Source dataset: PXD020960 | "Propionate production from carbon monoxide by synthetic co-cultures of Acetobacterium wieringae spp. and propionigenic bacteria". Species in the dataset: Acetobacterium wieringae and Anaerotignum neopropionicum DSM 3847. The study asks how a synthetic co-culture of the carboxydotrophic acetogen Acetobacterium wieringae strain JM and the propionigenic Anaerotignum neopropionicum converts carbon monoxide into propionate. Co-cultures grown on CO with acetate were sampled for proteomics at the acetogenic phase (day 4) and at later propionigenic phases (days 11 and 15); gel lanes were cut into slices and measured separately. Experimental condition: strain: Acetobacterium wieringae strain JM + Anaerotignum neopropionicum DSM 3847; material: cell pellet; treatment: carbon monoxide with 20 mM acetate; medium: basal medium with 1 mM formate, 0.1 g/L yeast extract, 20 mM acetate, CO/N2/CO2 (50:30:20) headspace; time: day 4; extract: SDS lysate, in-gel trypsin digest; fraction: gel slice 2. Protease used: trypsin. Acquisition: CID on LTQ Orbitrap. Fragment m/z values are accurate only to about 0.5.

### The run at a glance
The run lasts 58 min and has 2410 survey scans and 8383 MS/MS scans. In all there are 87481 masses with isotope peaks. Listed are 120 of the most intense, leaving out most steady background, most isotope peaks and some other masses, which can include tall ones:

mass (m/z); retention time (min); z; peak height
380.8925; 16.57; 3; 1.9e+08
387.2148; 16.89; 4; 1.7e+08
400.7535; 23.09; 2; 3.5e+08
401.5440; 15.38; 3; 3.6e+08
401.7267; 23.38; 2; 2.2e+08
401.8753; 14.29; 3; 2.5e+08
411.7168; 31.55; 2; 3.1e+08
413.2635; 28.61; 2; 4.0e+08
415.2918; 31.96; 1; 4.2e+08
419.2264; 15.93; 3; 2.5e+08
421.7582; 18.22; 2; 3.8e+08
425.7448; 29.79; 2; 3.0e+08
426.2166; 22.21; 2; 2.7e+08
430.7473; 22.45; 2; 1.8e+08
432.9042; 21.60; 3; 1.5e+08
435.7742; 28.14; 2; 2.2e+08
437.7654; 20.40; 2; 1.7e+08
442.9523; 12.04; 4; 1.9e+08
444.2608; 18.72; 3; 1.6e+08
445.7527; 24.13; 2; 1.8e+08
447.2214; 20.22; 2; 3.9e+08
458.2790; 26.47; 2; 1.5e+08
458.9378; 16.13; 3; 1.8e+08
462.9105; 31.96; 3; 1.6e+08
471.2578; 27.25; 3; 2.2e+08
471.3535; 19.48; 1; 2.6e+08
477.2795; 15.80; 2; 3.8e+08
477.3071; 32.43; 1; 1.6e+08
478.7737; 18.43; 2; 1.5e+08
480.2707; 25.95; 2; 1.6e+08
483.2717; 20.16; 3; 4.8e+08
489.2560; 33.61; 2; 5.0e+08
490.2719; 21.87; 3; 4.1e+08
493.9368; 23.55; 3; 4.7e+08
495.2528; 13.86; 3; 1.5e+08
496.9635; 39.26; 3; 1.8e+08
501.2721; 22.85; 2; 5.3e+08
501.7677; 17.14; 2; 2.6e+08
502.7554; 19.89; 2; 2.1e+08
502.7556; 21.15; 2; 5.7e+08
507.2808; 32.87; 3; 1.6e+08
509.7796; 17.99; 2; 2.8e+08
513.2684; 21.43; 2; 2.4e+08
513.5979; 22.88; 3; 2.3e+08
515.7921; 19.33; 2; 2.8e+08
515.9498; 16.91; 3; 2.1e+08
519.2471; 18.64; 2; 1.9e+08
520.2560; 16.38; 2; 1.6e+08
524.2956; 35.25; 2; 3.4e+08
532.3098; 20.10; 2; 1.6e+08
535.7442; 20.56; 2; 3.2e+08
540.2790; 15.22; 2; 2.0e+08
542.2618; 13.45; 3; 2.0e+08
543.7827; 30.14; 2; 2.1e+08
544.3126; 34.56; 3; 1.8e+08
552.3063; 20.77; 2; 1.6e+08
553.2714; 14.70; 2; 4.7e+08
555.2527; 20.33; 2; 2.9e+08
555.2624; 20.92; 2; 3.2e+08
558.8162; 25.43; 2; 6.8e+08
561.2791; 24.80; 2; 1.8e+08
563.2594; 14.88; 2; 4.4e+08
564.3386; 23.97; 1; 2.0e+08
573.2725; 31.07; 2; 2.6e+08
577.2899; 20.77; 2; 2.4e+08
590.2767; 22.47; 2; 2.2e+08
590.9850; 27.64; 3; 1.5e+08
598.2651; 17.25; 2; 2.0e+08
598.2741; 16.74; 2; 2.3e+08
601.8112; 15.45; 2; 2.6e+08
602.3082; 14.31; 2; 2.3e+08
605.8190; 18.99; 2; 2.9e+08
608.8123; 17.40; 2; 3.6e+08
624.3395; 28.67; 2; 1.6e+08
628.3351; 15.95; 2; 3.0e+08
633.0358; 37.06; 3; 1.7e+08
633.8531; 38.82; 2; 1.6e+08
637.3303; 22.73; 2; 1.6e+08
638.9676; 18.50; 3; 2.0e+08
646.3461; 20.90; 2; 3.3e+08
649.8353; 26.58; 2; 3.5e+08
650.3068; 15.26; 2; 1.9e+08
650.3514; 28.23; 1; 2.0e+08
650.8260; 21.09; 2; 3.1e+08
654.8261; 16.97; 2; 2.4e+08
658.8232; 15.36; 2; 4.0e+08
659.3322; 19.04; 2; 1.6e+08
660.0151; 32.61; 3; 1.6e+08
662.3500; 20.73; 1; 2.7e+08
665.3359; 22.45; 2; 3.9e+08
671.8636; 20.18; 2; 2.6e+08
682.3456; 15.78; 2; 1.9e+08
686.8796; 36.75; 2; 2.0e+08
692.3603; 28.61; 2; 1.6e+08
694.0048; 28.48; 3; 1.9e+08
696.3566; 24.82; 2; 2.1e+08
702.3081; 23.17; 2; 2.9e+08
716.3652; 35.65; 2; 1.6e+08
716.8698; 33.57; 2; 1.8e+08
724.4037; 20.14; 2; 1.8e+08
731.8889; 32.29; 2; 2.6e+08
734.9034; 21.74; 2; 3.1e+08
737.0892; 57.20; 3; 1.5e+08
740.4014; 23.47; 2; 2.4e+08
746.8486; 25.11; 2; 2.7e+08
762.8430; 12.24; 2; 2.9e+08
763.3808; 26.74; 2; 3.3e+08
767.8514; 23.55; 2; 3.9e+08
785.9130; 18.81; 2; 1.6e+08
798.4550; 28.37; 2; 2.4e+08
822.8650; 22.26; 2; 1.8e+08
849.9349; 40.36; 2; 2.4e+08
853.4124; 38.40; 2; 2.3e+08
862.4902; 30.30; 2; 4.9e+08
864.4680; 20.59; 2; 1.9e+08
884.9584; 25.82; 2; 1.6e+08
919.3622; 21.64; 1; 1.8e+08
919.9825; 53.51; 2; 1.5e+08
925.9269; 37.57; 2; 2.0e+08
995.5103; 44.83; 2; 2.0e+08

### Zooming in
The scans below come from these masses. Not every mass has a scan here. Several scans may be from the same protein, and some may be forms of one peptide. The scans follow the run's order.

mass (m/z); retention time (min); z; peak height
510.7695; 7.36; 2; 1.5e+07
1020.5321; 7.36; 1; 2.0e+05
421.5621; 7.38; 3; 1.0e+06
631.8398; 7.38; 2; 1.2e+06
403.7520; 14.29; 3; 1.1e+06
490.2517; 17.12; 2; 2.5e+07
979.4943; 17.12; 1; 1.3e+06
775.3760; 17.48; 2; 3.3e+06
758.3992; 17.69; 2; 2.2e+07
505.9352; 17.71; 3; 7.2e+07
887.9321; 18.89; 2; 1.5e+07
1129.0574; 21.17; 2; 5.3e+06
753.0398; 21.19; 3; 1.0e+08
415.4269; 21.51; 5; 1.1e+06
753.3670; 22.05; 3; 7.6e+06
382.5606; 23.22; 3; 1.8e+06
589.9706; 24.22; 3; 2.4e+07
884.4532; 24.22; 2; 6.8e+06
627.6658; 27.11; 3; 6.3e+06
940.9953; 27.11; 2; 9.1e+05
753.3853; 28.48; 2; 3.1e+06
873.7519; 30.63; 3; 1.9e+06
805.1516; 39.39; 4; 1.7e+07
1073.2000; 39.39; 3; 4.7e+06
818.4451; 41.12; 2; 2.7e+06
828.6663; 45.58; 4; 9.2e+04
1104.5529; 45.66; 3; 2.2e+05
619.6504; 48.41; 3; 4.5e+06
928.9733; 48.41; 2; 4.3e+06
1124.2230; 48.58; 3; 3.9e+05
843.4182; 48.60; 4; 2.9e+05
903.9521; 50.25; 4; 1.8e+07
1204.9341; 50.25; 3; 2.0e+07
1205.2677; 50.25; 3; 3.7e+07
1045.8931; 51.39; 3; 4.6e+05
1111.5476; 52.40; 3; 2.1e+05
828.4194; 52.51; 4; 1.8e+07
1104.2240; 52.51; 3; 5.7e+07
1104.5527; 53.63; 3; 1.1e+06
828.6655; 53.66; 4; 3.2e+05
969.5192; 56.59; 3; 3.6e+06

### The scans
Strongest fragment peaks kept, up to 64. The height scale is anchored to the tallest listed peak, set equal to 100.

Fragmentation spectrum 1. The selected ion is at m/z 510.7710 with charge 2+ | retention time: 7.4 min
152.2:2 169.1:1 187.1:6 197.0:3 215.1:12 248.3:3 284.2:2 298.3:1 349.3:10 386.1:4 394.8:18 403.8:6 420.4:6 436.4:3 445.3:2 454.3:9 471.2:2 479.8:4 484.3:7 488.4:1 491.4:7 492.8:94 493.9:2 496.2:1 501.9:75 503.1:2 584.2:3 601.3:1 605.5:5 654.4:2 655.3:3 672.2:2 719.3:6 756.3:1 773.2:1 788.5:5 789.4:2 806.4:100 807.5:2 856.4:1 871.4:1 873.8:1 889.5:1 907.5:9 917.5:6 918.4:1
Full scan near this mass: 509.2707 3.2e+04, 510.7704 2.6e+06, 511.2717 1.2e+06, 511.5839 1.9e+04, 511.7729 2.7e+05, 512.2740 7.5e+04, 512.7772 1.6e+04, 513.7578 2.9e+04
Assignment: LTSNNAATTK
Assignment confidence: very strong, 99%
Assignments: y(2) = 248.3, y(3) = 349.3, y(4) = 420.4, y(5) = 491.4, y(6) = 605.5, y(7) = 719.3, y(8) = 806.4, y(8)^2+ = 403.8, y(9) = 907.5, y(9)^2+ = 454.3, b(2) = 215.1, y(8)-18 = 788.5, y(8)-18^2+ = 394.8, b(2)-18 = 197.0, b(7)-18 = 654.4, b(7)-17 = 655.3, a(2) = 187.1, precursor-18^2+ = 501.9, y(8) M+1 = 807.5

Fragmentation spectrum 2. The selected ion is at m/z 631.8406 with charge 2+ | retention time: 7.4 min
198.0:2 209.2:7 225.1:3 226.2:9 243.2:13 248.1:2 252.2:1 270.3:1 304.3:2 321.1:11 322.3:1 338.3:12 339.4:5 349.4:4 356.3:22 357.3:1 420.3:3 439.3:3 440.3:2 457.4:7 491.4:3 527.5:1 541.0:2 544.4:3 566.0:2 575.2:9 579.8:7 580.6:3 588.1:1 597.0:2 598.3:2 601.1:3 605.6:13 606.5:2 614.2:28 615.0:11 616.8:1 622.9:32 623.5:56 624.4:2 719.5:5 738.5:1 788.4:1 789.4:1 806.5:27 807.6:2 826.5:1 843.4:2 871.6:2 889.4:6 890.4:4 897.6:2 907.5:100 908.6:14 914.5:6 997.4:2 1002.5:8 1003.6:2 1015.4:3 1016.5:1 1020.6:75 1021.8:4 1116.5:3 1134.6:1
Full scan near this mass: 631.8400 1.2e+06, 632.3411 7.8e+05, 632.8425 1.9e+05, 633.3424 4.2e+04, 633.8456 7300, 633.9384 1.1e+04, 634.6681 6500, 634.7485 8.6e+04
Against scan 1, this peptide measures about 242.14 Da heavier. Recurring here: scan 1's y(2), y(3), y(4), y(5), y(6), y(7), y(8) and y(9). Shifted by that mass, divided by the ion's charge: that scan's b(2) to 457.4 (b(4) here), y(9)^2+ to 575.2 (y(11)^2+ here).
Assignment: NKLTSNNAATTK
Assignment confidence: very strong, 99%
Assignments: y(2) = 248.1, y(3) = 349.4, y(4) = 420.3, y(5) = 491.4, y(6) = 605.6, y(7) = 719.5, y(8) = 806.5, y(9) = 907.5, y(10) = 1020.6, y(11)^2+ = 575.2, b(2) = 243.2, b(3) = 356.3, b(4) = 457.4, b(5) = 544.4, b(8) = 843.4, b(9) = 914.5, b(2)-17 = 226.2, b(3)-18 = 338.3, b(4)-18 = 439.3, precursor-18^2+ = 622.9, b(3) M+1 = 357.3, y(6) M+1 = 606.5, y(8) M+1 = 807.6, y(9) M+1 = 908.6, y(10) M+1 = 1021.8

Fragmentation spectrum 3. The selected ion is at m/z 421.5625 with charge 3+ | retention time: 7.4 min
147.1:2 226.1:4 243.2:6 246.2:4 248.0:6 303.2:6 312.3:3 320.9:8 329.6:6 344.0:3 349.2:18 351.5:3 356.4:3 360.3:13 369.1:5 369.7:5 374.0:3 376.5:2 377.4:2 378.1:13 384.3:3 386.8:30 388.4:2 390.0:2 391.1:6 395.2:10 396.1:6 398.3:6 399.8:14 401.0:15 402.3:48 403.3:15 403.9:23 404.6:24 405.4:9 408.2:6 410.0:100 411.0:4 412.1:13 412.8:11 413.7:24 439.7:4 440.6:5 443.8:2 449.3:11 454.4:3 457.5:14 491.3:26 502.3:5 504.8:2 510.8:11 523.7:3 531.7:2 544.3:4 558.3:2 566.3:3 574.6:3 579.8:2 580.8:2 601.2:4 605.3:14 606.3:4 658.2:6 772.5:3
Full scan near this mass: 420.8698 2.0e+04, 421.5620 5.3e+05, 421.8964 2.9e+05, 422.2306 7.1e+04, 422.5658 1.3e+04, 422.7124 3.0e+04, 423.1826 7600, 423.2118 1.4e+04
Same neutral mass as scan 2, at another charge and at about the same time. Shared peaks include that scan's b(2), b(5), y(3), y(5) and y(6).
Assignment: NKLTSNNAATTK
Assignment confidence: very strong, 99%
Assignments: y(1) = 147.1, y(3) = 349.2, y(5) = 491.3, y(6) = 605.3, y(6)^2+ = 303.2, y(7)^2+ = 360.3, y(8)^2+ = 403.9, y(10)^2+ = 510.8, b(2) = 243.2, b(5) = 544.3, b(6) = 658.2, b(7) = 772.5, b(7)^2+ = 386.8, y(4)-18 = 402.3, b(6)-18^2+ = 320.9, b(8)-17^2+ or b(8)-18^2+ = 413.7, b(4) or b(9)^2+ = 457.5, y(4)-18 M+1 = 403.3, y(6) M+1 = 606.3

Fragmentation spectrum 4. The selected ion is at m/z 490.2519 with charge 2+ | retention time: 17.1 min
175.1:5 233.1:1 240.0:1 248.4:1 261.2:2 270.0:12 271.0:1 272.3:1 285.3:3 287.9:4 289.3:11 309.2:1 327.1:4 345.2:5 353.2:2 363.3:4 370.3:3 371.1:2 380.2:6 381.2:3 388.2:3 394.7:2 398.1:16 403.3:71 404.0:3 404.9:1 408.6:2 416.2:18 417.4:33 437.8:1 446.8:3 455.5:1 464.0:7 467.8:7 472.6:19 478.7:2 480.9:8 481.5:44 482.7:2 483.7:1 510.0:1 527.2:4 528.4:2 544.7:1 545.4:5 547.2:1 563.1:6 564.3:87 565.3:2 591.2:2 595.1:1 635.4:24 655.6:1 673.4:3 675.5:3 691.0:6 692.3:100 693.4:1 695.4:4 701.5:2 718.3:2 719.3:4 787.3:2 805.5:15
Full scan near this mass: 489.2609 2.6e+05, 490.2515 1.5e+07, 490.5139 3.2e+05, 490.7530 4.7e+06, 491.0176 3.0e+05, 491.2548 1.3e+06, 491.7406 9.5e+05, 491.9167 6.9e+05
Assignment: SSLGAFQNR
Assignment confidence: very strong, 99%
Assignments: y(2) = 289.3, y(3) = 417.4, y(4) = 564.3, y(5) = 635.4, y(6) = 692.3, y(7)^2+ = 403.3, y(8)^2+ = 446.8, b(4) = 345.2, b(5) = 416.2, b(6) = 563.1, b(3)-18 = 270.0, b(4)-18 = 327.1, b(5)-18 = 398.1, b(6)-18 = 545.4, b(7)-18 = 673.4, a(5) = 388.2, y(7) or b(8) = 805.5, precursor-18^2+ = 481.5, y(4) M+1 = 565.3, y(6) M+1 = 693.4

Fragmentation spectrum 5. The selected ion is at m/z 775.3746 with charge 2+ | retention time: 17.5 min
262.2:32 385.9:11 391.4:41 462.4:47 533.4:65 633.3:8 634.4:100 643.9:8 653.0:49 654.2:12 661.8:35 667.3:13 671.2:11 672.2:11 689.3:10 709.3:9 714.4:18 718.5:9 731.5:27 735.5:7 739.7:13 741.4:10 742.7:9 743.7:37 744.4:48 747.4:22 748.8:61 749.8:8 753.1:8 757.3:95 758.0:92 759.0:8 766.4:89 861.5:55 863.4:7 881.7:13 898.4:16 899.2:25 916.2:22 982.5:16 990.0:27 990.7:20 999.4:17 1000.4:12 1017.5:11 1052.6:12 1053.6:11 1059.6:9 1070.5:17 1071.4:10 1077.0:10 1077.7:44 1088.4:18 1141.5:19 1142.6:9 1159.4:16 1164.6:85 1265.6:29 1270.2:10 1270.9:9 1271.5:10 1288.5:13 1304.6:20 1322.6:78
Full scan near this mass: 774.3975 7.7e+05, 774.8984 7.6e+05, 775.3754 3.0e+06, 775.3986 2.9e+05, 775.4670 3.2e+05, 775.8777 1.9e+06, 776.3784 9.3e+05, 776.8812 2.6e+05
Assignment: NLGTSSENLTAAESR
Assignment confidence: very strong, 99%
Assignments: y(2) = 262.2, y(3) = 391.4, y(4) = 462.4, y(5) = 533.4, y(6) = 634.4, y(7) = 747.4, y(8) = 861.5, y(9) = 990.7, y(10) = 1077.7, y(11) = 1164.6, y(12) = 1265.6, y(12)^2+ = 633.3, y(13) = 1322.6, y(13)^2+ = 661.8, y(14)^2+ = 718.5, b(7) = 689.3, b(10) = 1017.5, b(11) = 1088.4, b(13) = 1288.5, y(10)-18 = 1059.6, y(13)-18 = 1304.6, b(7)-18 = 671.2, b(7)-17 = 672.2, b(9)-18 = 898.4, b(10)-18 = 999.4, b(11)-18 = 1070.5, b(12)-18 = 1141.5, b(13)-17 = 1271.5, precursor-18^2+ = 766.4, b(10)-18 M+1 = 1000.4, b(11)-18 M+1 = 1071.4

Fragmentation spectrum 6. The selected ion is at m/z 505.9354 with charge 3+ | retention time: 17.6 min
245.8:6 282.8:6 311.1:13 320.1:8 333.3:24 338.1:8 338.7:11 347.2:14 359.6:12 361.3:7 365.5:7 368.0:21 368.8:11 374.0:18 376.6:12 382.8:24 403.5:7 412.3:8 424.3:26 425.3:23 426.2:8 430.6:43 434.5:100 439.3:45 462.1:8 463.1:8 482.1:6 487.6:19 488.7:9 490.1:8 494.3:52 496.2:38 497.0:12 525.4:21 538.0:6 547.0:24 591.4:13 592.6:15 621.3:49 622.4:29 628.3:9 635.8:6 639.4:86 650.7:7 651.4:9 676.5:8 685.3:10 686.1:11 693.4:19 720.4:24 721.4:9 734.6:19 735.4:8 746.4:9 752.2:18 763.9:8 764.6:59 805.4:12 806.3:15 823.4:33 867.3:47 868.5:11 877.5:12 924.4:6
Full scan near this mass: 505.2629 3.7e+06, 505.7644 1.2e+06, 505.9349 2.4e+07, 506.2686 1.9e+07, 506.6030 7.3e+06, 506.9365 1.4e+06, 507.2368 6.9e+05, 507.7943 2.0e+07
Assignment: INHNITALNTYNK
Assignment confidence: very strong, 99%
Assignments: y(3) = 424.3, y(4) = 525.4, y(5) = 639.4, y(7) = 823.4, y(7)^2+ = 412.3, y(8) = 924.4, b(5) = 592.6, b(6) = 693.4, b(7) = 764.6, b(7)^2+ = 382.8, b(8) = 877.5, b(8)^2+ = 439.3, b(9)^2+ = 496.2, b(10)^2+ = 547.0, b(11)^2+ = 628.3, b(12)^2+ = 685.3, y(7)-18^2+ = 403.5, b(10)-18^2+ = 538.0, b(6)^2+ or b(3)-18 = 347.2, y(11)^3+ or b(8)-18^2+ = 430.6

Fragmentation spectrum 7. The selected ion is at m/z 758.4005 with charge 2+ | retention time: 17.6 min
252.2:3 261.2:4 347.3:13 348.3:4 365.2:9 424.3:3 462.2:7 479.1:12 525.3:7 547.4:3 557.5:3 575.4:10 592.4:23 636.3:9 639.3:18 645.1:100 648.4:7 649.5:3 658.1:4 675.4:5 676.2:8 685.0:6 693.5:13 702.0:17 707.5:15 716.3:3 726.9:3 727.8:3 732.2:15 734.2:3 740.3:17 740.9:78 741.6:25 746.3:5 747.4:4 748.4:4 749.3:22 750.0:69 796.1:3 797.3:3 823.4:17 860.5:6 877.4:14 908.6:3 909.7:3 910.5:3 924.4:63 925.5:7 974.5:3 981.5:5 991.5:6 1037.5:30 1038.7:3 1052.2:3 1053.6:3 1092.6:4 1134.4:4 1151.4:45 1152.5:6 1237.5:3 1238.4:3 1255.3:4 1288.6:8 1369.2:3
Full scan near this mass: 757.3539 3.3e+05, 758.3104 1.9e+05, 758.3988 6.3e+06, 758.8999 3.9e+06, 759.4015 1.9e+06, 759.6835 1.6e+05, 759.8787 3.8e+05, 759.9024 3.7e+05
The same neutral mass as scan 6, at another charge and at about the same time. Shared peaks include scan 6's b(5), b(6), b(8), y(3), y(4), y(5), y(7) and y(8).
Assignment: INHNITALNTYNK
Assignment confidence: very strong, 99%
Assignments: y(2) = 261.2, y(3) = 424.3, y(4) = 525.3, y(5) = 639.3, y(7) = 823.4, y(8) = 924.4, y(9) = 1037.5, y(10) = 1151.4, y(11) = 1288.6, y(11)^2+ = 645.1, y(12)^2+ = 702.0, b(3) = 365.2, b(4) = 479.1, b(5) = 592.4, b(6) = 693.5, b(8) = 877.4, b(9) = 991.5, b(10) = 1092.6, y(6)-18 = 734.2, b(4)-17 = 462.2, b(5)-17 = 575.4, b(6)-18 = 675.4, b(6)-17 = 676.2, b(7)-18 = 746.3, b(8)-17 = 860.5, b(9)-17 = 974.5, b(11)-18 = 1237.5, b(3)-18 or b(6)^2+ = 347.3, precursor-18^2+ = 749.3, y(8) M+1 = 925.5, y(9) M+1 = 1038.7, y(10) M+1 = 1152.5

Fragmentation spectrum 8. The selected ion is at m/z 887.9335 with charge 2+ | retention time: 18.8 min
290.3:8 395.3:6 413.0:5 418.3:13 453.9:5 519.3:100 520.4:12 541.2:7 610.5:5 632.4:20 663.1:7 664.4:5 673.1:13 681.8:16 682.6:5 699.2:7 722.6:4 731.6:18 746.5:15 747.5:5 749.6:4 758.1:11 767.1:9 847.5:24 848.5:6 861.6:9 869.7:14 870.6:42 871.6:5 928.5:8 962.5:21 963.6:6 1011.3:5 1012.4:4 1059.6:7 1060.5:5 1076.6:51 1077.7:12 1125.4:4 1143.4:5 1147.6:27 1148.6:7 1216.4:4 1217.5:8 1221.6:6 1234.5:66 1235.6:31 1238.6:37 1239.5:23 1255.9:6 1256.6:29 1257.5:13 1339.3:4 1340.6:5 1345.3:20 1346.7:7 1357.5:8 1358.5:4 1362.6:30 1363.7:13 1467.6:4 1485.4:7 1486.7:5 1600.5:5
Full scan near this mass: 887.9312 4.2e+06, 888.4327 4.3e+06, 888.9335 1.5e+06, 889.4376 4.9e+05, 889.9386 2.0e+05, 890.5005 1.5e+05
Assignment: ELAVQSANDTNITQDR
Assignment confidence: very strong, 99%
Assignments: y(2) = 290.3, y(3) = 418.3, y(4) = 519.3, y(5) = 632.4, y(6) = 746.5, y(7) = 847.5, y(8) = 962.5, y(9) = 1076.6, y(10) = 1147.6, y(11) = 1234.5, y(12) = 1362.6, y(12)^2+ = 681.8, y(13)^2+ = 731.6, y(14)^2+ = 767.1, b(9) = 928.5, b(12) = 1256.6, y(9)-17 = 1059.6, y(12)-18^2+ = 673.1, y(14)-18^2+ = 758.1, b(4)-18 = 395.3, b(6)-18 = 610.5, y(4) M+1 = 520.4, y(6) M+1 = 747.5, y(7) M+1 = 848.5, y(8) M+1 = 963.6, y(9)-17 M+1 = 1060.5, y(9) M+1 = 1077.7, y(10) M+1 = 1148.6, y(11) M+1 = 1235.6, b(12) M+1 = 1257.5, y(12) M+1 = 1363.7

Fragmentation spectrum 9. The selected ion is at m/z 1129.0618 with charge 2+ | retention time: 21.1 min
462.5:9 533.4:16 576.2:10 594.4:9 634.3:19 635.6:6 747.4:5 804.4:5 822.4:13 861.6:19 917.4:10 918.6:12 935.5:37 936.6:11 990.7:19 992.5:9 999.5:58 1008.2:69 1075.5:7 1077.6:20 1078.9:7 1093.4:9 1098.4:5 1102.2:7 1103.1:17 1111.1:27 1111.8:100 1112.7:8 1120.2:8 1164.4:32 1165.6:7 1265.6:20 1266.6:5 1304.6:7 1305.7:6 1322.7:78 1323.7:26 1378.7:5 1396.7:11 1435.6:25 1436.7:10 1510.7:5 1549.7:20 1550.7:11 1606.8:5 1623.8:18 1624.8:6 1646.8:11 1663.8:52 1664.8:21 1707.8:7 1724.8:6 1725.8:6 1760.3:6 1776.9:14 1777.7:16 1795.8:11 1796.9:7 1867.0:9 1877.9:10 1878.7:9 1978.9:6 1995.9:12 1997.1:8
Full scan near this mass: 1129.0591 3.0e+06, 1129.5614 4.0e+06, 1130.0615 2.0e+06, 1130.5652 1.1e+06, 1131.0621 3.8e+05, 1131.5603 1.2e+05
Compared with scan 5, this peptide measures about 707.37 Da heavier. Recurring here: scan 5's y(5), y(6), y(7), y(8), y(10), y(11), y(12) and y(13). Shifted by that mass: that scan's b(7) to 1396.7 (b(13) here), b(10) to 1724.8 (b(16) here), b(11) to 1795.8 (b(17) here), b(13) to 1995.9 (b(19) here).
Assignment: LEHTINNLGTSSENLTAAESR
Assignment confidence: very strong, 99%
Assignments: y(5) = 533.4, y(6) = 634.3, y(7) = 747.4, y(8) = 861.6, y(10) = 1077.6, y(11) = 1164.4, y(12) = 1265.6, y(13) = 1322.7, y(14) = 1435.6, y(15) = 1549.7, y(16) = 1663.8, y(17) = 1776.9, y(18) = 1877.9, y(19)^2+ = 1008.2, b(5) = 594.4, b(7) = 822.4, b(8) = 935.5, b(9) = 992.5, b(13) = 1396.7, b(14) = 1510.7, b(15) = 1623.8, b(16) = 1724.8, b(17) = 1795.8, b(18) = 1867.0, b(19) = 1995.9, y(13)-18 = 1304.6, y(16)-17 = 1646.8, b(5)-18 = 576.2, b(7)-18 = 804.4, b(8)-18 = 917.4, b(8)-17 = 918.6, b(10)-18 = 1075.5, b(13)-18 = 1378.7, b(15)-17 = 1606.8, b(16)-17 = 1707.8, b(19)-17 = 1978.9, precursor-18^2+ = 1120.2, b(8) M+1 = 936.6, y(11) M+1 = 1165.6, y(12) M+1 = 1266.6, y(13)-18 M+1 = 1305.7, y(13) M+1 = 1323.7, y(14) M+1 = 1436.7, y(15) M+1 = 1550.7, b(15) M+1 = 1624.8, y(16) M+1 = 1664.8, b(16) M+1 = 1725.8, y(17) M+1 = 1777.7, b(17) M+1 = 1796.9, y(18) M+1 = 1878.7

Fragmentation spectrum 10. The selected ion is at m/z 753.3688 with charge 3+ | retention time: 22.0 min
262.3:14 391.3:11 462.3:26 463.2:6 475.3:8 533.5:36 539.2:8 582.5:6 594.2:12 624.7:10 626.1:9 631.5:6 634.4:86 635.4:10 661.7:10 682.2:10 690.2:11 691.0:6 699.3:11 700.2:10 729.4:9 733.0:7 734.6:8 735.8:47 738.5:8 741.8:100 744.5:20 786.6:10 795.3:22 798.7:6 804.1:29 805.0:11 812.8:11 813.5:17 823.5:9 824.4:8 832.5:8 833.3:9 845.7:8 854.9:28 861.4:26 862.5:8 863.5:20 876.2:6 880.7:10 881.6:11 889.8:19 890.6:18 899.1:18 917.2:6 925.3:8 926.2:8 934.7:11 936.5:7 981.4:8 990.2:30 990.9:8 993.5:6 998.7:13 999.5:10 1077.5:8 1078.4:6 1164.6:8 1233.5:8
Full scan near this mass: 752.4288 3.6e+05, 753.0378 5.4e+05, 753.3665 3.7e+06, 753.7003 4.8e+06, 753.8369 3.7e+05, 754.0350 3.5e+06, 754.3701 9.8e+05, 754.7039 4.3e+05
Compared with scan 9, this peptide measures about 0.98 Da heavier. Shared peaks include scan 9's b(5), y(5), y(6), y(8), y(10) and y(11).
Assignment: LEHTINN[Deamidated]LGTSSENLTAAESR
Assignment confidence: weak, 60%
Not ruled out: LEHTIN[Deamidated]NLGTSSENLTAAESR, very weak, 35%
Same sequence; the site is what is uncertain.
Assignments (best match): y(2) = 262.3, y(3) = 391.3, y(4) = 462.3, y(5) = 533.5, y(6) = 634.4, y(8) = 861.4, y(10) = 1077.5, y(11) = 1164.6, y(16)^2+ = 833.3, y(17)^2+ = 889.8, b(5) = 594.2, b(7) = 823.5, b(8) = 936.5, b(9) = 993.5, b(13)^2+ = 699.3, b(16)^2+ = 863.5, b(17)^2+ = 899.1, b(18)^2+ = 934.7, y(7)-18 = 729.4, b(11)-18^2+ = 582.5, b(12)-18^2+ = 626.1, b(15)-18^2+ = 804.1, b(19)-18^2+ = 990.2, y(6) M+1 = 635.4, y(8) M+1 = 862.5, y(10) M+1 = 1078.4

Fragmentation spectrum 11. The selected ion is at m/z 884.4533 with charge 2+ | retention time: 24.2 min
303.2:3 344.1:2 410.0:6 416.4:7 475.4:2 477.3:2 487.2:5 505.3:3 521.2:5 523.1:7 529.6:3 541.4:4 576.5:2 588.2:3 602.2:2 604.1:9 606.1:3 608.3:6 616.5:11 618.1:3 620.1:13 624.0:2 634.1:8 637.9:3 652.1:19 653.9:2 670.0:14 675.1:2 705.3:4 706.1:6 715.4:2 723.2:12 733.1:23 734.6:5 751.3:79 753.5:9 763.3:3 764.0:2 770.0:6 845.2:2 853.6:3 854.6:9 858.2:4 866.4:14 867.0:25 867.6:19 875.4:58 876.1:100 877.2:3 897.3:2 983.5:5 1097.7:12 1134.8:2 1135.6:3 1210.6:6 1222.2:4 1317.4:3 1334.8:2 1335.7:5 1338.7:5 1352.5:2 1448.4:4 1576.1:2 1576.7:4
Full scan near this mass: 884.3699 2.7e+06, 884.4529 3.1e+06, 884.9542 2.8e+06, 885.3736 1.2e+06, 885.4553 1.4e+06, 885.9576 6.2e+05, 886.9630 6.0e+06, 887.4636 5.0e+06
Assignment: QTAEGALNETHSILQR
Assignment confidence: very strong, 99%
Assignments: y(2) = 303.2, y(3) = 416.4, y(4) = 529.6, y(5) = 616.5, y(6) = 753.5, y(7) = 854.6, y(8) = 983.5, y(9) = 1097.7, y(10)^2+ = 606.1, y(12) = 1338.7, y(12)^2+ = 670.0, y(13)^2+ = 734.6, y(14)^2+ = 770.0, b(5) = 487.2, b(6)-17 = 541.4, b(9)-17 = 897.3, b(11)-17 = 1135.6, b(13)-18 = 1334.8, b(13)-17 = 1335.7, b(15)-18 = 1576.1, b(15)-17 = 1576.7, precursor-18^2+ = 875.4

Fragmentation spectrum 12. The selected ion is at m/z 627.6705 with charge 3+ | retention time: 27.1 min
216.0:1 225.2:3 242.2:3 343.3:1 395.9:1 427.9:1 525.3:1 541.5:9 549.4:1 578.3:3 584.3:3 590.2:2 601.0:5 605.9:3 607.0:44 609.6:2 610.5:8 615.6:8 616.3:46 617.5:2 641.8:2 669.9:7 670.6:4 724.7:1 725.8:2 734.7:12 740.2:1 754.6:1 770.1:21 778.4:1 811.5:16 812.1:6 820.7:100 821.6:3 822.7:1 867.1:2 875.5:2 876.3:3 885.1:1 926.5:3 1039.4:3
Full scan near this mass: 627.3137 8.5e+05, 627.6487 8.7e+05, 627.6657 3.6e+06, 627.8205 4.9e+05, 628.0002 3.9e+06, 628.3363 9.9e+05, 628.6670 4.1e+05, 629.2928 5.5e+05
Compared with scan 11, the neutral mass is about 113.10 Da heavier. Recurring here: scan 11's y(5), y(10)^2+, y(12)^2+, y(13)^2+ and y(14)^2+.
Assignment: LQTAEGALNETHSILQR
Assignment confidence: very strong, 99%
Assignments: y(5) = 616.3, y(10)^2+ = 605.9, y(12)^2+ = 669.9, y(13)^2+ = 734.7, y(14)^2+ = 770.1, y(15)^2+ = 820.7, y(16)^3+ = 590.2, b(2) = 242.2, y(15)-18^2+ = 811.5, y(16)-18^2+ = 875.5, b(2)-17 = 225.2

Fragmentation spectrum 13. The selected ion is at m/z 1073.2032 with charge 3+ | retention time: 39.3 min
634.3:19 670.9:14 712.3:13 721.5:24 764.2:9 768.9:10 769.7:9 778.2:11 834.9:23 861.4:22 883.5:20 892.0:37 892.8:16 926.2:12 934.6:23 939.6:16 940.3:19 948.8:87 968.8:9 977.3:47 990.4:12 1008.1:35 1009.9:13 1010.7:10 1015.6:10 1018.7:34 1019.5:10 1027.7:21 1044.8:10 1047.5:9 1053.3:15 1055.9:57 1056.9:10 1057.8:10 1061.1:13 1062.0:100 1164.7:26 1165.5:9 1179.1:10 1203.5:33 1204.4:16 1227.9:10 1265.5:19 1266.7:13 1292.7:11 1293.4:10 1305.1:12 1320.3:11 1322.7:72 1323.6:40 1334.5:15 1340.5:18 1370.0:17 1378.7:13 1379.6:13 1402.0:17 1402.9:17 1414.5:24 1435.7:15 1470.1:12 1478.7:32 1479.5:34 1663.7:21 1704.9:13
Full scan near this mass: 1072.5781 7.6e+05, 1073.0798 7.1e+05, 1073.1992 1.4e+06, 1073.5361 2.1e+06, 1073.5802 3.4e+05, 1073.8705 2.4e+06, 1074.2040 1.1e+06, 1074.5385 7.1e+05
Relative to scan 9, this peptide measures about 960.48 Da heavier. Recurring here: scan 9's y(6), y(8), y(11), y(12), y(13), y(14), y(16) and y(19)^2+.
Assignment: SSLGAFQNRLEHTINNLGTSSENLTAAESR
Assignment confidence: very strong, 99%
Assignments: y(6) = 634.3, y(8) = 861.4, y(9) = 990.4, y(11) = 1164.7, y(12) = 1265.5, y(13) = 1322.7, y(14) = 1435.7, y(16) = 1663.7, y(19)^2+ = 1008.1, y(25)^2+ = 1402.0, b(11) = 1203.5, b(12) = 1340.5, b(12)^2+ = 670.9, b(13)^2+ = 721.5, b(15)^2+ = 834.9, b(16)^2+ = 892.0, b(17)^2+ = 948.8, b(18)^2+ = 977.3, b(19)^2+ = 1027.7, b(22)^2+ = 1179.1, b(24)^2+ = 1292.7, b(26)^2+ = 1378.7, b(27)^2+ = 1414.5, b(28)^2+ = 1478.7, b(19)-18^2+ = 1018.7, b(20)-18^2+ = 1062.0, y(18)^2+ or b(17)-18^2+ = 939.6, y(11) M+1 = 1165.5, b(11) M+1 = 1204.4, y(12) M+1 = 1266.7, y(13) M+1 = 1323.6

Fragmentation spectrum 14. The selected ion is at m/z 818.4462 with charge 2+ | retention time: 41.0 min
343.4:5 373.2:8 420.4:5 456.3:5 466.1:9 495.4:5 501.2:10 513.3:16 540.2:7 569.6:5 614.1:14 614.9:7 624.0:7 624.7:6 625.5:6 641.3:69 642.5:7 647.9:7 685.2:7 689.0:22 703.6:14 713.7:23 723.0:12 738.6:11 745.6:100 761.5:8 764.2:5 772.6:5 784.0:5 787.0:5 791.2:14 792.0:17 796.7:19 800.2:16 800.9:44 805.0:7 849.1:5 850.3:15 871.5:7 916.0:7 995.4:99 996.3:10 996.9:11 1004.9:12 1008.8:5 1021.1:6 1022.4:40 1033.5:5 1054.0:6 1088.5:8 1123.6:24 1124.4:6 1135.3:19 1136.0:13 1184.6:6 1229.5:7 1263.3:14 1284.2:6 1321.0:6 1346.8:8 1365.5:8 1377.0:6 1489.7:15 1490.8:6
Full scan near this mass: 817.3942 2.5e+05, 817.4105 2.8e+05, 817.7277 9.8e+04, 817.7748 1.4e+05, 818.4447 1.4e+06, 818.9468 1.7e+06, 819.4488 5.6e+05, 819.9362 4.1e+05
Assignment: AQANQQPQGVLQLLQ
Assignment confidence: very strong, 99%
Assignments: y(3) = 373.2, y(4) = 501.2, y(5) = 614.1, y(9) = 995.4, y(10) = 1123.6, b(5) = 513.3, b(6) = 641.3, b(10) = 1022.4, b(11) = 1135.3, b(14) = 1489.7, b(5)-18 = 495.4, b(6) M+1 = 642.5, y(9) M+1 = 996.3, y(10) M+1 = 1124.4, b(14) M+1 = 1490.8

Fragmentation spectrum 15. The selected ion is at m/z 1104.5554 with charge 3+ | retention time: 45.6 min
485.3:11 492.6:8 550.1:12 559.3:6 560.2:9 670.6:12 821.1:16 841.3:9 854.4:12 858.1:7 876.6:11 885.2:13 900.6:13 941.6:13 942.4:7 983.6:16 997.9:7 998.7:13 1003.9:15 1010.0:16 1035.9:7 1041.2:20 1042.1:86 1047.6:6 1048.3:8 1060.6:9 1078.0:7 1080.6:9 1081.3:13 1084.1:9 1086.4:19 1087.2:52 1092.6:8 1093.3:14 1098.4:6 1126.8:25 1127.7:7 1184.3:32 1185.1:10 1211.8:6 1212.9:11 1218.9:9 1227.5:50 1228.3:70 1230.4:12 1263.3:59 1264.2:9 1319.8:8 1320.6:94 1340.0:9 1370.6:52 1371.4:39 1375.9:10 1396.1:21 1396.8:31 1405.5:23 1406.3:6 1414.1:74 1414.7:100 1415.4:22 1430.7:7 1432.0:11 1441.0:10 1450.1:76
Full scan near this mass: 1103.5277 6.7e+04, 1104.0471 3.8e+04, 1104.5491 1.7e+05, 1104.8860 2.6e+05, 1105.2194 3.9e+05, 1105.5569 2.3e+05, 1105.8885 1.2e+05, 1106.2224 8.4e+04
Assignment: GLDQASTNASDGISLLQTAEGALN[Deamidated]ETHSILQR
Assignment confidence: strong, 95%
Assignments: y(7) = 854.4, y(8) = 983.6, y(8)^2+ = 492.6, y(10) = 1211.8, y(12)^2+ = 670.6, y(15)^2+ = 821.1, y(16)^2+ = 885.2, y(17)^2+ = 941.6, y(18)^2+ = 997.9, y(21)^2+ = 1126.8, y(22)^2+ = 1184.3, y(23)^2+ = 1227.5, y(24)^2+ = 1263.3, y(25)^2+ = 1320.6, y(26)^2+ = 1370.6, y(27)^2+ = 1414.1, y(28)^2+ = 1450.1, b(5) = 485.3, b(11) = 1060.6, b(12)^2+ = 559.3, b(13) = 1230.4, b(15) = 1430.7, y(9)-18 = 1080.6, b(9)-17 = 841.3

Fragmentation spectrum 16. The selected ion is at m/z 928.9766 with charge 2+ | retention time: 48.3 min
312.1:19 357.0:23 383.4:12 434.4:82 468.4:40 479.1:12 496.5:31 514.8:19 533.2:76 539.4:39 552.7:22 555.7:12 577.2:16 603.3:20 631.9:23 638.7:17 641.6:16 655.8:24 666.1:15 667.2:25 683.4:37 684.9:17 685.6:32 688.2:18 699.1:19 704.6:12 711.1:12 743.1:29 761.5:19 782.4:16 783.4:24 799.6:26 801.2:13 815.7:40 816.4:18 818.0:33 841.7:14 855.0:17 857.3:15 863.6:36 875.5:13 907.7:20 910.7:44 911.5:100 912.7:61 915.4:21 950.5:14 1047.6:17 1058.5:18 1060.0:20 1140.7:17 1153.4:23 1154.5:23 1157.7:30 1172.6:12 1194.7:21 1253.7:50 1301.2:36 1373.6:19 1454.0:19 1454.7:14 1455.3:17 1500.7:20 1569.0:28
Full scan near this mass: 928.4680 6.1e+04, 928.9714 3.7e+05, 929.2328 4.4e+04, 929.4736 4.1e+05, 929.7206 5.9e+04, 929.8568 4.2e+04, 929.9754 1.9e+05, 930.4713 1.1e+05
Assignment: NEIQAEINQLTAEIDR
Assignment confidence: very strong, 99%
Assignments: y(5) = 603.3, y(10) = 1172.6, y(11) = 1301.2, y(13) = 1500.7, b(3) = 357.0, b(10) = 1153.4, b(13) = 1454.7, y(10)-18 = 1154.5, b(6)-18 = 667.2

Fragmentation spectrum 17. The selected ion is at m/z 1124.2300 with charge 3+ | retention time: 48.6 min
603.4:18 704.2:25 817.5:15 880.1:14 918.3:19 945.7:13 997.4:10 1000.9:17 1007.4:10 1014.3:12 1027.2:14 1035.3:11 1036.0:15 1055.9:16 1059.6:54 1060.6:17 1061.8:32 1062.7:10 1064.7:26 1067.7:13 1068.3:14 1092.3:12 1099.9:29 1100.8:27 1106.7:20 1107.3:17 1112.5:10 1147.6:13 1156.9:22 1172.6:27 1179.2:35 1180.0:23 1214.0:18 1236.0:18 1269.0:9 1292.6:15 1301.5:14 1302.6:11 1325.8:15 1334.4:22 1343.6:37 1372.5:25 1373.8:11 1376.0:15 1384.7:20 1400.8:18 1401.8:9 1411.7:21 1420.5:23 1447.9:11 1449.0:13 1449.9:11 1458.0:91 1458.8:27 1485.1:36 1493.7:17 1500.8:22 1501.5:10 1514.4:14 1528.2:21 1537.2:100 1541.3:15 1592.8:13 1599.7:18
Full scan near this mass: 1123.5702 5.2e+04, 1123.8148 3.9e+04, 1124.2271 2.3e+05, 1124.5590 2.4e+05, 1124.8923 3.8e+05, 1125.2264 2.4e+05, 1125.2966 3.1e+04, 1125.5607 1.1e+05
Compared with scan 16, this peptide measures about 1513.73 Da heavier. Shared peaks include scan 16's y(5), y(10), y(11) and y(13).
Assignment: AVQSANDTNITQDRNEIQAEINQLTAEIDR
Assignment confidence: strong, 90%
Assignments: y(5) = 603.4, y(6) = 704.2, y(7) = 817.5, y(9) = 1059.6, y(10) = 1172.6, y(11) = 1301.5, y(12) = 1372.5, y(13) = 1500.8, y(17)^2+ = 1007.4, y(18)^2+ = 1064.7, y(20)^2+ = 1179.2, y(21)^2+ = 1236.0, y(22)^2+ = 1292.6, y(23)^2+ = 1343.6, y(24)^2+ = 1400.8, y(25)^2+ = 1458.0, y(26)^2+ = 1493.7, y(27)^2+ = 1537.2, y(28)^3+ = 1067.7, b(10) = 1014.3, b(19)^2+ = 1036.0, b(20)^2+ = 1099.9, b(21)^2+ = 1156.9, b(22)^2+ = 1214.0, b(25)^2+ = 1384.7, b(26)^2+ = 1420.5, b(27)^2+ = 1485.1, b(28)^2+ = 1541.3, y(28)-18^3+ = 1061.8, b(24)^2+ or y(23)-18^2+ = 1334.4, y(9) M+1 = 1060.6, y(11) M+1 = 1302.6

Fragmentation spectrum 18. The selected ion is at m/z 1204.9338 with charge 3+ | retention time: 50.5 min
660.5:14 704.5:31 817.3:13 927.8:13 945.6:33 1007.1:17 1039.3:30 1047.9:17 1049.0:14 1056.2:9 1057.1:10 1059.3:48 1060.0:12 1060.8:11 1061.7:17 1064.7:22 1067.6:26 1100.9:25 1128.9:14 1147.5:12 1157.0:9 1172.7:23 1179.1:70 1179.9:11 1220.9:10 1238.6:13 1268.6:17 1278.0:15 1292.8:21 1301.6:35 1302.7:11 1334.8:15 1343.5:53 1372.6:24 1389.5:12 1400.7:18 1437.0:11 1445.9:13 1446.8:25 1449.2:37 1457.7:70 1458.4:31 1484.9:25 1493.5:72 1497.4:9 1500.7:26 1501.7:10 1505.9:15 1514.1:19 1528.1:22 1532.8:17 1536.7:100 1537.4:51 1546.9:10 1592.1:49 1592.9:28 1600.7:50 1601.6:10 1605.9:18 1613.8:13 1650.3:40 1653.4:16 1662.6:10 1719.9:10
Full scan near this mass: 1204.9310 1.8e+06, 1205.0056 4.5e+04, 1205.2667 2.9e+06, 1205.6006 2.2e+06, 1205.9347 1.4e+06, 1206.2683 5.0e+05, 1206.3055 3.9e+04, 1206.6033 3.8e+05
Against scan 17, this peptide measures about 242.11 Da heavier. Shared peaks include that scan's y(18)^2+, y(20)^2+, y(22)^2+, y(23)^2+, y(24)^2+, y(25)^2+, y(26)^2+ and y(27)^2+. Moved by the same mass, divided by the ion's charge: scan 17's b(19)^2+ to 1157.0 (b(21)^2+ here), b(20)^2+ to 1220.9 (b(22)^2+ here), b(21)^2+ to 1278.0 (b(23)^2+ here), b(25)^2+ to 1505.9 (b(27)^2+ here), b(27)^2+ to 1605.9 (b(29)^2+ here).
Assignment: ELAVQSANDTNITQDRNEIQAEINQLTAEIDR
Assignment confidence: very strong, 99%
Assignments: y(6) = 704.5, y(7) = 817.3, y(8) = 945.6, y(9) = 1059.3, y(10) = 1172.7, y(11) = 1301.6, y(12) = 1372.6, y(13) = 1500.7, y(14) = 1613.8, y(17)^2+ = 1007.1, y(18)^2+ = 1064.7, y(19)^2+ = 1128.9, y(20)^2+ = 1179.1, y(22)^2+ = 1292.8, y(23)^2+ = 1343.5, y(24)^2+ = 1400.7, y(25)^2+ = 1457.7, y(26)^2+ = 1493.5, y(27)^2+ = 1536.7, y(29)^2+ = 1650.3, y(29)^3+ = 1100.9, b(19)^2+ = 1057.1, b(21)^2+ = 1157.0, b(22)^2+ = 1220.9, b(23)^2+ = 1278.0, b(27)^2+ = 1505.9, b(29)^2+ = 1605.9, b(30)^2+ = 1662.6, b(31)^2+ = 1719.9, b(12)-18 = 1238.6, b(23)-18^2+ = 1268.6, b(30)-18^2+ = 1653.4, b(15) or y(28)^2+ = 1600.7, y(11) M+1 = 1302.7, y(13) M+1 = 1501.7

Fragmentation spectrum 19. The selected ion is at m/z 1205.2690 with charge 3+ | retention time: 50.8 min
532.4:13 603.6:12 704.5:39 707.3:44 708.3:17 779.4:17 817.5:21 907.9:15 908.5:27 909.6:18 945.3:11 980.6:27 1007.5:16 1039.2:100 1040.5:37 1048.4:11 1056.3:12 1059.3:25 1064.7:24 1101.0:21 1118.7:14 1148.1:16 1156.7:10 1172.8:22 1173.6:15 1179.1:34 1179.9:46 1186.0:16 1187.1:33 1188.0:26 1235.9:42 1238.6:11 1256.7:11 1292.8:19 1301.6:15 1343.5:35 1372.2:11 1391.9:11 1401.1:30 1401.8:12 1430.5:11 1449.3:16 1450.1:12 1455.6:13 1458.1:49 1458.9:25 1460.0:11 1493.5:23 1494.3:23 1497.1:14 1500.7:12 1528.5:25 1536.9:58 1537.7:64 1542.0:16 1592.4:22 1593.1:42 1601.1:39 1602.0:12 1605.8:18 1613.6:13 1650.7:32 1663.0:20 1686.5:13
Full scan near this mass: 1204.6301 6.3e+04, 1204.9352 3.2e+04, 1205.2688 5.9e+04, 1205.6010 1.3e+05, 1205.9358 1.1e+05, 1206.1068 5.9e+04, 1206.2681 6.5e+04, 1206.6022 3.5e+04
Assignment: ELAVQSANDTNITQ[Deamidated]DRNEIQAEINQLTAEIDR
Assignment confidence: very weak, 25%
Not ruled out: ELAVQSANDTNITQDRN[Deamidated]EIQAEINQLTAEIDR, very weak, 20%; ELAVQSANDTNITQDRNEIQAEINQLTAEIDR at M+1, very weak, 20%; ELAVQSANDTN[Deamidated]ITQDRNEIQAEINQLTAEIDR, very weak, 10%
Assignments (best match): y(4) = 532.4, y(6) = 704.5, y(7) = 817.5, y(8) = 945.3, y(9) = 1059.3, y(10) = 1172.8, y(11) = 1301.6, y(13) = 1500.7, y(17)^2+ = 1007.5, y(18)^2+ = 1064.7, y(20)^2+ = 1179.9, y(21)^2+ = 1235.9, y(23)^2+ = 1343.5, y(24)^2+ = 1401.1, y(25)^2+ = 1458.1, y(27)^2+ = 1537.7, y(28)^2+ = 1601.1, y(29)^2+ = 1650.7, y(29)^3+ = 1101.0, y(30)^2+ = 1686.5, b(12) = 1256.7, b(26)^2+ = 1455.6, b(28)^2+ = 1542.0, b(30)^2+ = 1663.0, y(25)-18^2+ = 1449.3, y(28)-18^2+ = 1592.4, b(12)-18 = 1238.6, b(21)-18^2+ = 1148.1, y(10) M+1 = 1173.6

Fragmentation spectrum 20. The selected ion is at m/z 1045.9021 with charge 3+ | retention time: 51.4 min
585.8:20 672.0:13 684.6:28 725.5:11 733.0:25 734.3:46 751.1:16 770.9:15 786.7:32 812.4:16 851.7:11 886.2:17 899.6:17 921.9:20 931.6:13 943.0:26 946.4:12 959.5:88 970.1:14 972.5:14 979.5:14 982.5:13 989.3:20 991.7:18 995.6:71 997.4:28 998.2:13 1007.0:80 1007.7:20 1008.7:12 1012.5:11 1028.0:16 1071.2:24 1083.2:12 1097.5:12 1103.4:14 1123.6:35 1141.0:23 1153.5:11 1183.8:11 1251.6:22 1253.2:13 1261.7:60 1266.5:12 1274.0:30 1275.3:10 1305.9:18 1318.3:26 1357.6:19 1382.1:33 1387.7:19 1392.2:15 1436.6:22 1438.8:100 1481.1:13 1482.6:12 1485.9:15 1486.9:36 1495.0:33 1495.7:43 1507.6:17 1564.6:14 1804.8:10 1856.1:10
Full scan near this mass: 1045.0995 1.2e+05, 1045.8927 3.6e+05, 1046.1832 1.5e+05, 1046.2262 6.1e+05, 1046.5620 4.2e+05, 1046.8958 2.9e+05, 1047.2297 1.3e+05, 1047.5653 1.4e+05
Assignment: TKNNILSQAAQSMLAQANQQPQGVLQLLQ
Assignment confidence: strong, 90%
Assignments: y(9) = 995.6, y(10) = 1123.6, y(11) = 1251.6, y(13) = 1436.6, b(8) = 899.6, b(13) = 1387.7, b(14)^2+ = 751.1, b(15)^2+ = 786.7, b(17)^2+ = 886.2, b(18)^2+ = 943.0, b(19)^2+ = 1007.0, b(20)^2+ = 1071.2, b(22)^2+ = 1183.8, b(24)^2+ = 1261.7, b(25)^2+ = 1318.3, b(26)^2+ = 1382.1, b(27)^2+ = 1438.8, b(28)^2+ = 1495.7

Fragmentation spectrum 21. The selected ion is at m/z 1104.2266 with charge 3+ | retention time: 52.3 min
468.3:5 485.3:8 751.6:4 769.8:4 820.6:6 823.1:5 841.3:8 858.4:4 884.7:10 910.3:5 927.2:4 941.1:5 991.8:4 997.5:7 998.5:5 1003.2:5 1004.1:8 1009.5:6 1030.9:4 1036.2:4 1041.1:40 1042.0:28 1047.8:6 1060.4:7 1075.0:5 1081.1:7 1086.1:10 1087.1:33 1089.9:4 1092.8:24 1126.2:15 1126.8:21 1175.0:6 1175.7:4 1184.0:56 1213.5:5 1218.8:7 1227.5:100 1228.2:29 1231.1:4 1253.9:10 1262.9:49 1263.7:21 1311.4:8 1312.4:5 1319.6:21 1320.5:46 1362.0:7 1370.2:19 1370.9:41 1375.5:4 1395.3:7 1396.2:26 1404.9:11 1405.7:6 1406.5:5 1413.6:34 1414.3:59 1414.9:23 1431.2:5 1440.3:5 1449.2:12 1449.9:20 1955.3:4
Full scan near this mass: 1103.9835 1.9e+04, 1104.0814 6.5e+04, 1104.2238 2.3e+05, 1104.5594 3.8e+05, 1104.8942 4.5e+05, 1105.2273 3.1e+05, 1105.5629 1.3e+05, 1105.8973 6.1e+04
Compared with scan 15, the neutral mass is about 0.99 Da lighter. Shared peaks include scan 15's b(5), b(11), y(16)^2+, y(18)^2+, y(22)^2+, y(23)^2+, y(24)^2+ and y(26)^2+.
Assignment: GLDQASTNASDGISLLQTAEGALNETHSILQR
Assignment confidence: strong, 90%
Assignments: y(14)^2+ = 769.8, y(15)^2+ = 820.6, y(16)^2+ = 884.7, y(17)^2+ = 941.1, y(18)^2+ = 997.5, y(19)^2+ = 1041.1, y(21)^2+ = 1126.2, y(22)^2+ = 1184.0, y(23)^2+ = 1227.5, y(24)^2+ = 1262.9, y(25)^2+ = 1319.6, y(26)^2+ = 1370.2, y(27)^2+ = 1413.6, y(28)^2+ = 1449.2, y(29)^3+ = 1009.5, y(30)^3+ = 1047.8, b(5) = 485.3, b(9) = 858.4, b(11) = 1060.4, y(24)-18^2+ = 1253.9, y(27)-18^2+ = 1404.9, b(5)-17 = 468.3, b(9)-17 = 841.3, b(13)-17 = 1213.5

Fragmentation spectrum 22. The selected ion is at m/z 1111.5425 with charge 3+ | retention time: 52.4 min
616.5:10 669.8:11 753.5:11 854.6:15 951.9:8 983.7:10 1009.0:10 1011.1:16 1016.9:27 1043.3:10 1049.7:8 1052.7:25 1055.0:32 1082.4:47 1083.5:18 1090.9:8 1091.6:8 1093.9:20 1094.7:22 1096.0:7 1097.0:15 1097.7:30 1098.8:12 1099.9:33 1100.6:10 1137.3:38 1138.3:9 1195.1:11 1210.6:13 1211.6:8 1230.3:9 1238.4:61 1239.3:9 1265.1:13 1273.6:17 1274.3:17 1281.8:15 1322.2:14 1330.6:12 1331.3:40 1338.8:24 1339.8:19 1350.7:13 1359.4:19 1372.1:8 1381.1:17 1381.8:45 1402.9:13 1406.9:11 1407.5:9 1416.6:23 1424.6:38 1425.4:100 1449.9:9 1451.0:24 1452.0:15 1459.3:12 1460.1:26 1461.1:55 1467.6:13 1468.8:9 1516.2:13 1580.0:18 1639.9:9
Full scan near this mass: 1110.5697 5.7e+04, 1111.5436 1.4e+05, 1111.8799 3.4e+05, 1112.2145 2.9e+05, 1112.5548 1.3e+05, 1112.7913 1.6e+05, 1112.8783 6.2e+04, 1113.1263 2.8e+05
Assignment: no peptide assigned

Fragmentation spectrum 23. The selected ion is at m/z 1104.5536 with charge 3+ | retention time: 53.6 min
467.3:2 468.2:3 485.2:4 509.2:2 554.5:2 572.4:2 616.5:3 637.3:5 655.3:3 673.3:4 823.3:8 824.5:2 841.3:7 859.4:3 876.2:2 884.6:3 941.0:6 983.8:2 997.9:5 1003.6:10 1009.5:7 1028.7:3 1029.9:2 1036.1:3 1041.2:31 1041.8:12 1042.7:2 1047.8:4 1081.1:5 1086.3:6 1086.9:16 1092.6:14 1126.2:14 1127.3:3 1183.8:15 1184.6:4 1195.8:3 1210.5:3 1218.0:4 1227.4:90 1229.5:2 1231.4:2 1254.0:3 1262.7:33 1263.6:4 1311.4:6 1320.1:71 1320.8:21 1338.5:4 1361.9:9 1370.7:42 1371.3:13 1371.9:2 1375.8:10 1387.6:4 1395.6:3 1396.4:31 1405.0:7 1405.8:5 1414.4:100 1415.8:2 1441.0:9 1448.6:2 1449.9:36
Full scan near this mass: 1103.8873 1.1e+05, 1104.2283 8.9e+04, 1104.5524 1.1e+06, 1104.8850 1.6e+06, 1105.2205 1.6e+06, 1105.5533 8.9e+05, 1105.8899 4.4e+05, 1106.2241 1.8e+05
The same precursor as scan 15, but 8 min later. A modification may sit on another residue here, which would move the fragments between the two sites. The peaks in common include scan 15's b(5), y(22)^2+, y(23)^2+, y(25)^2+, y(26)^2+, y(27)^2+ and y(28)^2+.
Assignment: GLDQASTN[Deamidated]ASDGISLLQTAEGALNETHSILQR
Assignment confidence: very strong, 98%
Assignments: y(10) = 1210.5, y(16)^2+ = 884.6, y(17)^2+ = 941.0, y(19)^2+ = 1041.2, y(21)^2+ = 1126.2, y(22)^2+ = 1183.8, y(23)^2+ = 1227.4, y(24)^2+ = 1262.7, y(25)^2+ = 1320.1, y(26)^2+ = 1370.7, y(27)^2+ = 1414.4, y(28)^2+ = 1449.9, b(5) = 485.2, b(6) = 572.4, b(7) = 673.3, b(9) = 859.4, b(29)^2+ = 1448.6, y(26)-18^2+ = 1361.9, y(28)-18^2+ = 1441.0, y(29)-18^3+ = 1003.6, b(5)-18 = 467.3, b(5)-17 = 468.2, b(7)-18 = 655.3, b(9)-18 = 841.3

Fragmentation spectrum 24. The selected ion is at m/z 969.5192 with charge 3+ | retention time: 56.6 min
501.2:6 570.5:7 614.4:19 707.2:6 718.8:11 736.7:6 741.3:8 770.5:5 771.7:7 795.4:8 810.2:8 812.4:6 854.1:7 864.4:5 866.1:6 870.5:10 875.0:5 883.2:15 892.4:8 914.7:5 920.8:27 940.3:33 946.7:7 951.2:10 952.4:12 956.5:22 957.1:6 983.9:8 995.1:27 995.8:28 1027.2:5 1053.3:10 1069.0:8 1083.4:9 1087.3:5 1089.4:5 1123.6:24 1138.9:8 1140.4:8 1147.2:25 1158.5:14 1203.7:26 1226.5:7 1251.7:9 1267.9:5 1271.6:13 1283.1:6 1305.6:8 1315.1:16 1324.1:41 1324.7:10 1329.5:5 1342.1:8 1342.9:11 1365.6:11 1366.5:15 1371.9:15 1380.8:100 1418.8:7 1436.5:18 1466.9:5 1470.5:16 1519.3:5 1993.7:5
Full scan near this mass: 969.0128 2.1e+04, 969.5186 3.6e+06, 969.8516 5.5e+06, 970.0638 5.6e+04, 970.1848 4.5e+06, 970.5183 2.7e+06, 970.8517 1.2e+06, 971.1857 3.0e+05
Relative to scan 20, the neutral mass is about 229.15 Da lighter. The peaks in common include scan 20's y(10), y(11) and y(13). Shifted by that mass, divided by the ion's charge: scan 20's b(13) to 1158.5 (b(11) here), b(19)^2+ to 892.4 (b(17)^2+ here), b(20)^2+ to 956.5 (b(18)^2+ here), b(22)^2+ to 1069.0 (b(20)^2+ here), b(24)^2+ to 1147.2 (b(22)^2+ here).
Assignment: NNILSQAAQSMLAQANQQPQGVLQLLQ
Assignment confidence: strong, 90%
Assignments: y(4) = 501.2, y(5) = 614.4, y(7) = 770.5, y(10) = 1123.6, y(11) = 1251.7, y(12) = 1365.6, y(13) = 1436.5, b(7) = 741.3, b(8) = 812.4, b(9) = 940.3, b(11) = 1158.5, b(12) = 1271.6, b(13) = 1342.9, b(14) = 1470.5, b(17)^2+ = 892.4, b(18)^2+ = 956.5, b(20)^2+ = 1069.0, b(22)^2+ = 1147.2, b(23)^2+ = 1203.7, b(24)^2+ = 1267.9, b(25)^2+ = 1324.1, b(26)^2+ = 1380.8, y(16)-18^2+ = 866.1, b(8)-17 = 795.4, b(11)-18 = 1140.4, b(25)-18^2+ = 1315.1, b(26)-18^2+ = 1371.9, y(9) or b(19)-18^2+ = 995.8

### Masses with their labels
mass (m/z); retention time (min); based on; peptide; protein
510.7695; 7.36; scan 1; LTSNNAATTK; Flagellin (A0A5D0WNR5)
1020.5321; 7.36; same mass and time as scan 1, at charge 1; LTSNNAATTK; Flagellin (A0A5D0WNR5)
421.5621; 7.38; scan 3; NKLTSNNAATTK; Flagellin (A0A5D0WNR5)
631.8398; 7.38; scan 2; NKLTSNNAATTK; Flagellin (A0A5D0WNR5)
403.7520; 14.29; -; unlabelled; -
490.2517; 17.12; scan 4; SSLGAFQNR; Flagellin (A0A5D0WNR5)
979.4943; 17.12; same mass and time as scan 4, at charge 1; SSLGAFQNR; Flagellin (A0A5D0WNR5)
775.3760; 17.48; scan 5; NLGTSSENLTAAESR; Flagellin (A0A5D0WNR5)
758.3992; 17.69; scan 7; INHNITALNTYNK; Flagellin (A0A5D0WNR5)
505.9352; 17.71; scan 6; INHNITALNTYNK; Flagellin (A0A5D0WNR5)
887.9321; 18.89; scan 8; ELAVQSANDTNITQDR; Flagellin (A0A5D0WNR5)
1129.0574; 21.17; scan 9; LEHTINNLGTSSENLTAAESR; Flagellin (A0A5D0WNR5)
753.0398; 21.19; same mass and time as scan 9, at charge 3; LEHTINNLGTSSENLTAAESR; Flagellin (A0A5D0WNR5)
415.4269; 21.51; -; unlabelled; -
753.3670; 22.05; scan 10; LEHTINN[Deamidated]LGTSSENLTAAESR (site uncertain); Flagellin (A0A5D0WNR5)
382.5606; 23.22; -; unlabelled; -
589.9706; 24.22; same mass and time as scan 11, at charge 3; QTAEGALNETHSILQR; Flagellin (A0A5D0WNR5)
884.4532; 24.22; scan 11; QTAEGALNETHSILQR; Flagellin (A0A5D0WNR5)
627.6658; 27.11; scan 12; LQTAEGALNETHSILQR; Flagellin (A0A5D0WNR5)
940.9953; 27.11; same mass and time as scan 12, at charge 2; LQTAEGALNETHSILQR; Flagellin (A0A5D0WNR5)
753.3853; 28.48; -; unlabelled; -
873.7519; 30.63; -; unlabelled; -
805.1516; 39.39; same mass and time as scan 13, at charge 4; SSLGAFQNRLEHTINNLGTSSENLTAAESR; Flagellin (A0A5D0WNR5)
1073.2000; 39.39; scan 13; SSLGAFQNRLEHTINNLGTSSENLTAAESR; Flagellin (A0A5D0WNR5)
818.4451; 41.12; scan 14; AQANQQPQGVLQLLQ; Flagellin (A0A5D0WNR5)
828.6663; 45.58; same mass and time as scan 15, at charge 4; GLDQASTNASDGISLLQTAEGALN[Deamidated]ETHSILQR; Flagellin (A0A5D0WNR5)
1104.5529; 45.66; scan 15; GLDQASTNASDGISLLQTAEGALN[Deamidated]ETHSILQR; Flagellin (A0A5D0WNR5)
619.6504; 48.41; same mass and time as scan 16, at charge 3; NEIQAEINQLTAEIDR; Flagellin (A0A5D0WNR5)
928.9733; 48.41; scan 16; NEIQAEINQLTAEIDR; Flagellin (A0A5D0WNR5)
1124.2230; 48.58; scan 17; AVQSANDTNITQDRNEIQAEINQLTAEIDR; Flagellin (A0A5D0WNR5)
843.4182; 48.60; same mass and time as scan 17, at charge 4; AVQSANDTNITQDRNEIQAEINQLTAEIDR; Flagellin (A0A5D0WNR5)
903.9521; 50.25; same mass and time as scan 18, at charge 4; ELAVQSANDTNITQDRNEIQAEINQLTAEIDR; Flagellin (A0A5D0WNR5)
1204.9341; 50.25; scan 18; ELAVQSANDTNITQDRNEIQAEINQLTAEIDR; Flagellin (A0A5D0WNR5)
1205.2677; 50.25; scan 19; ELAVQSANDTNITQ[Deamidated]DRNEIQAEINQLTAEIDR (only a guess); Flagellin (A0A5D0WNR5), if the peptide is right
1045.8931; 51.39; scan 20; TKNNILSQAAQSMLAQANQQPQGVLQLLQ; Flagellin (A0A5D0WNR5)
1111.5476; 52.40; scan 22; unlabelled; -
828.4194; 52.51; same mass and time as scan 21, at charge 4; GLDQASTNASDGISLLQTAEGALNETHSILQR; Flagellin (A0A5D0WNR5)
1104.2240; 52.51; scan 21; GLDQASTNASDGISLLQTAEGALNETHSILQR; Flagellin (A0A5D0WNR5)
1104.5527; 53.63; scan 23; GLDQASTN[Deamidated]ASDGISLLQTAEGALNETHSILQR; Flagellin (A0A5D0WNR5)
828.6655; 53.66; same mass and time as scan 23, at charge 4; GLDQASTN[Deamidated]ASDGISLLQTAEGALNETHSILQR; Flagellin (A0A5D0WNR5)
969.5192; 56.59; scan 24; NNILSQAAQSMLAQANQQPQGVLQLLQ; Flagellin (A0A5D0WNR5)

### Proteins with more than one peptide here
- Scans 1, 2, 3, 4, 5, 6, 7, 8, 9, 10, 11, 12, 13, 14, 15, 16, 17, 18, 20, 21, 23 and 24: 17 peptides of Flagellin (FXB42_08730, A0A5D0WNR5). These scans cover residues 3-25, 58-89, 92-123, 288-317 and 331-359 of its 359 residues. Scan 19 may belong here too.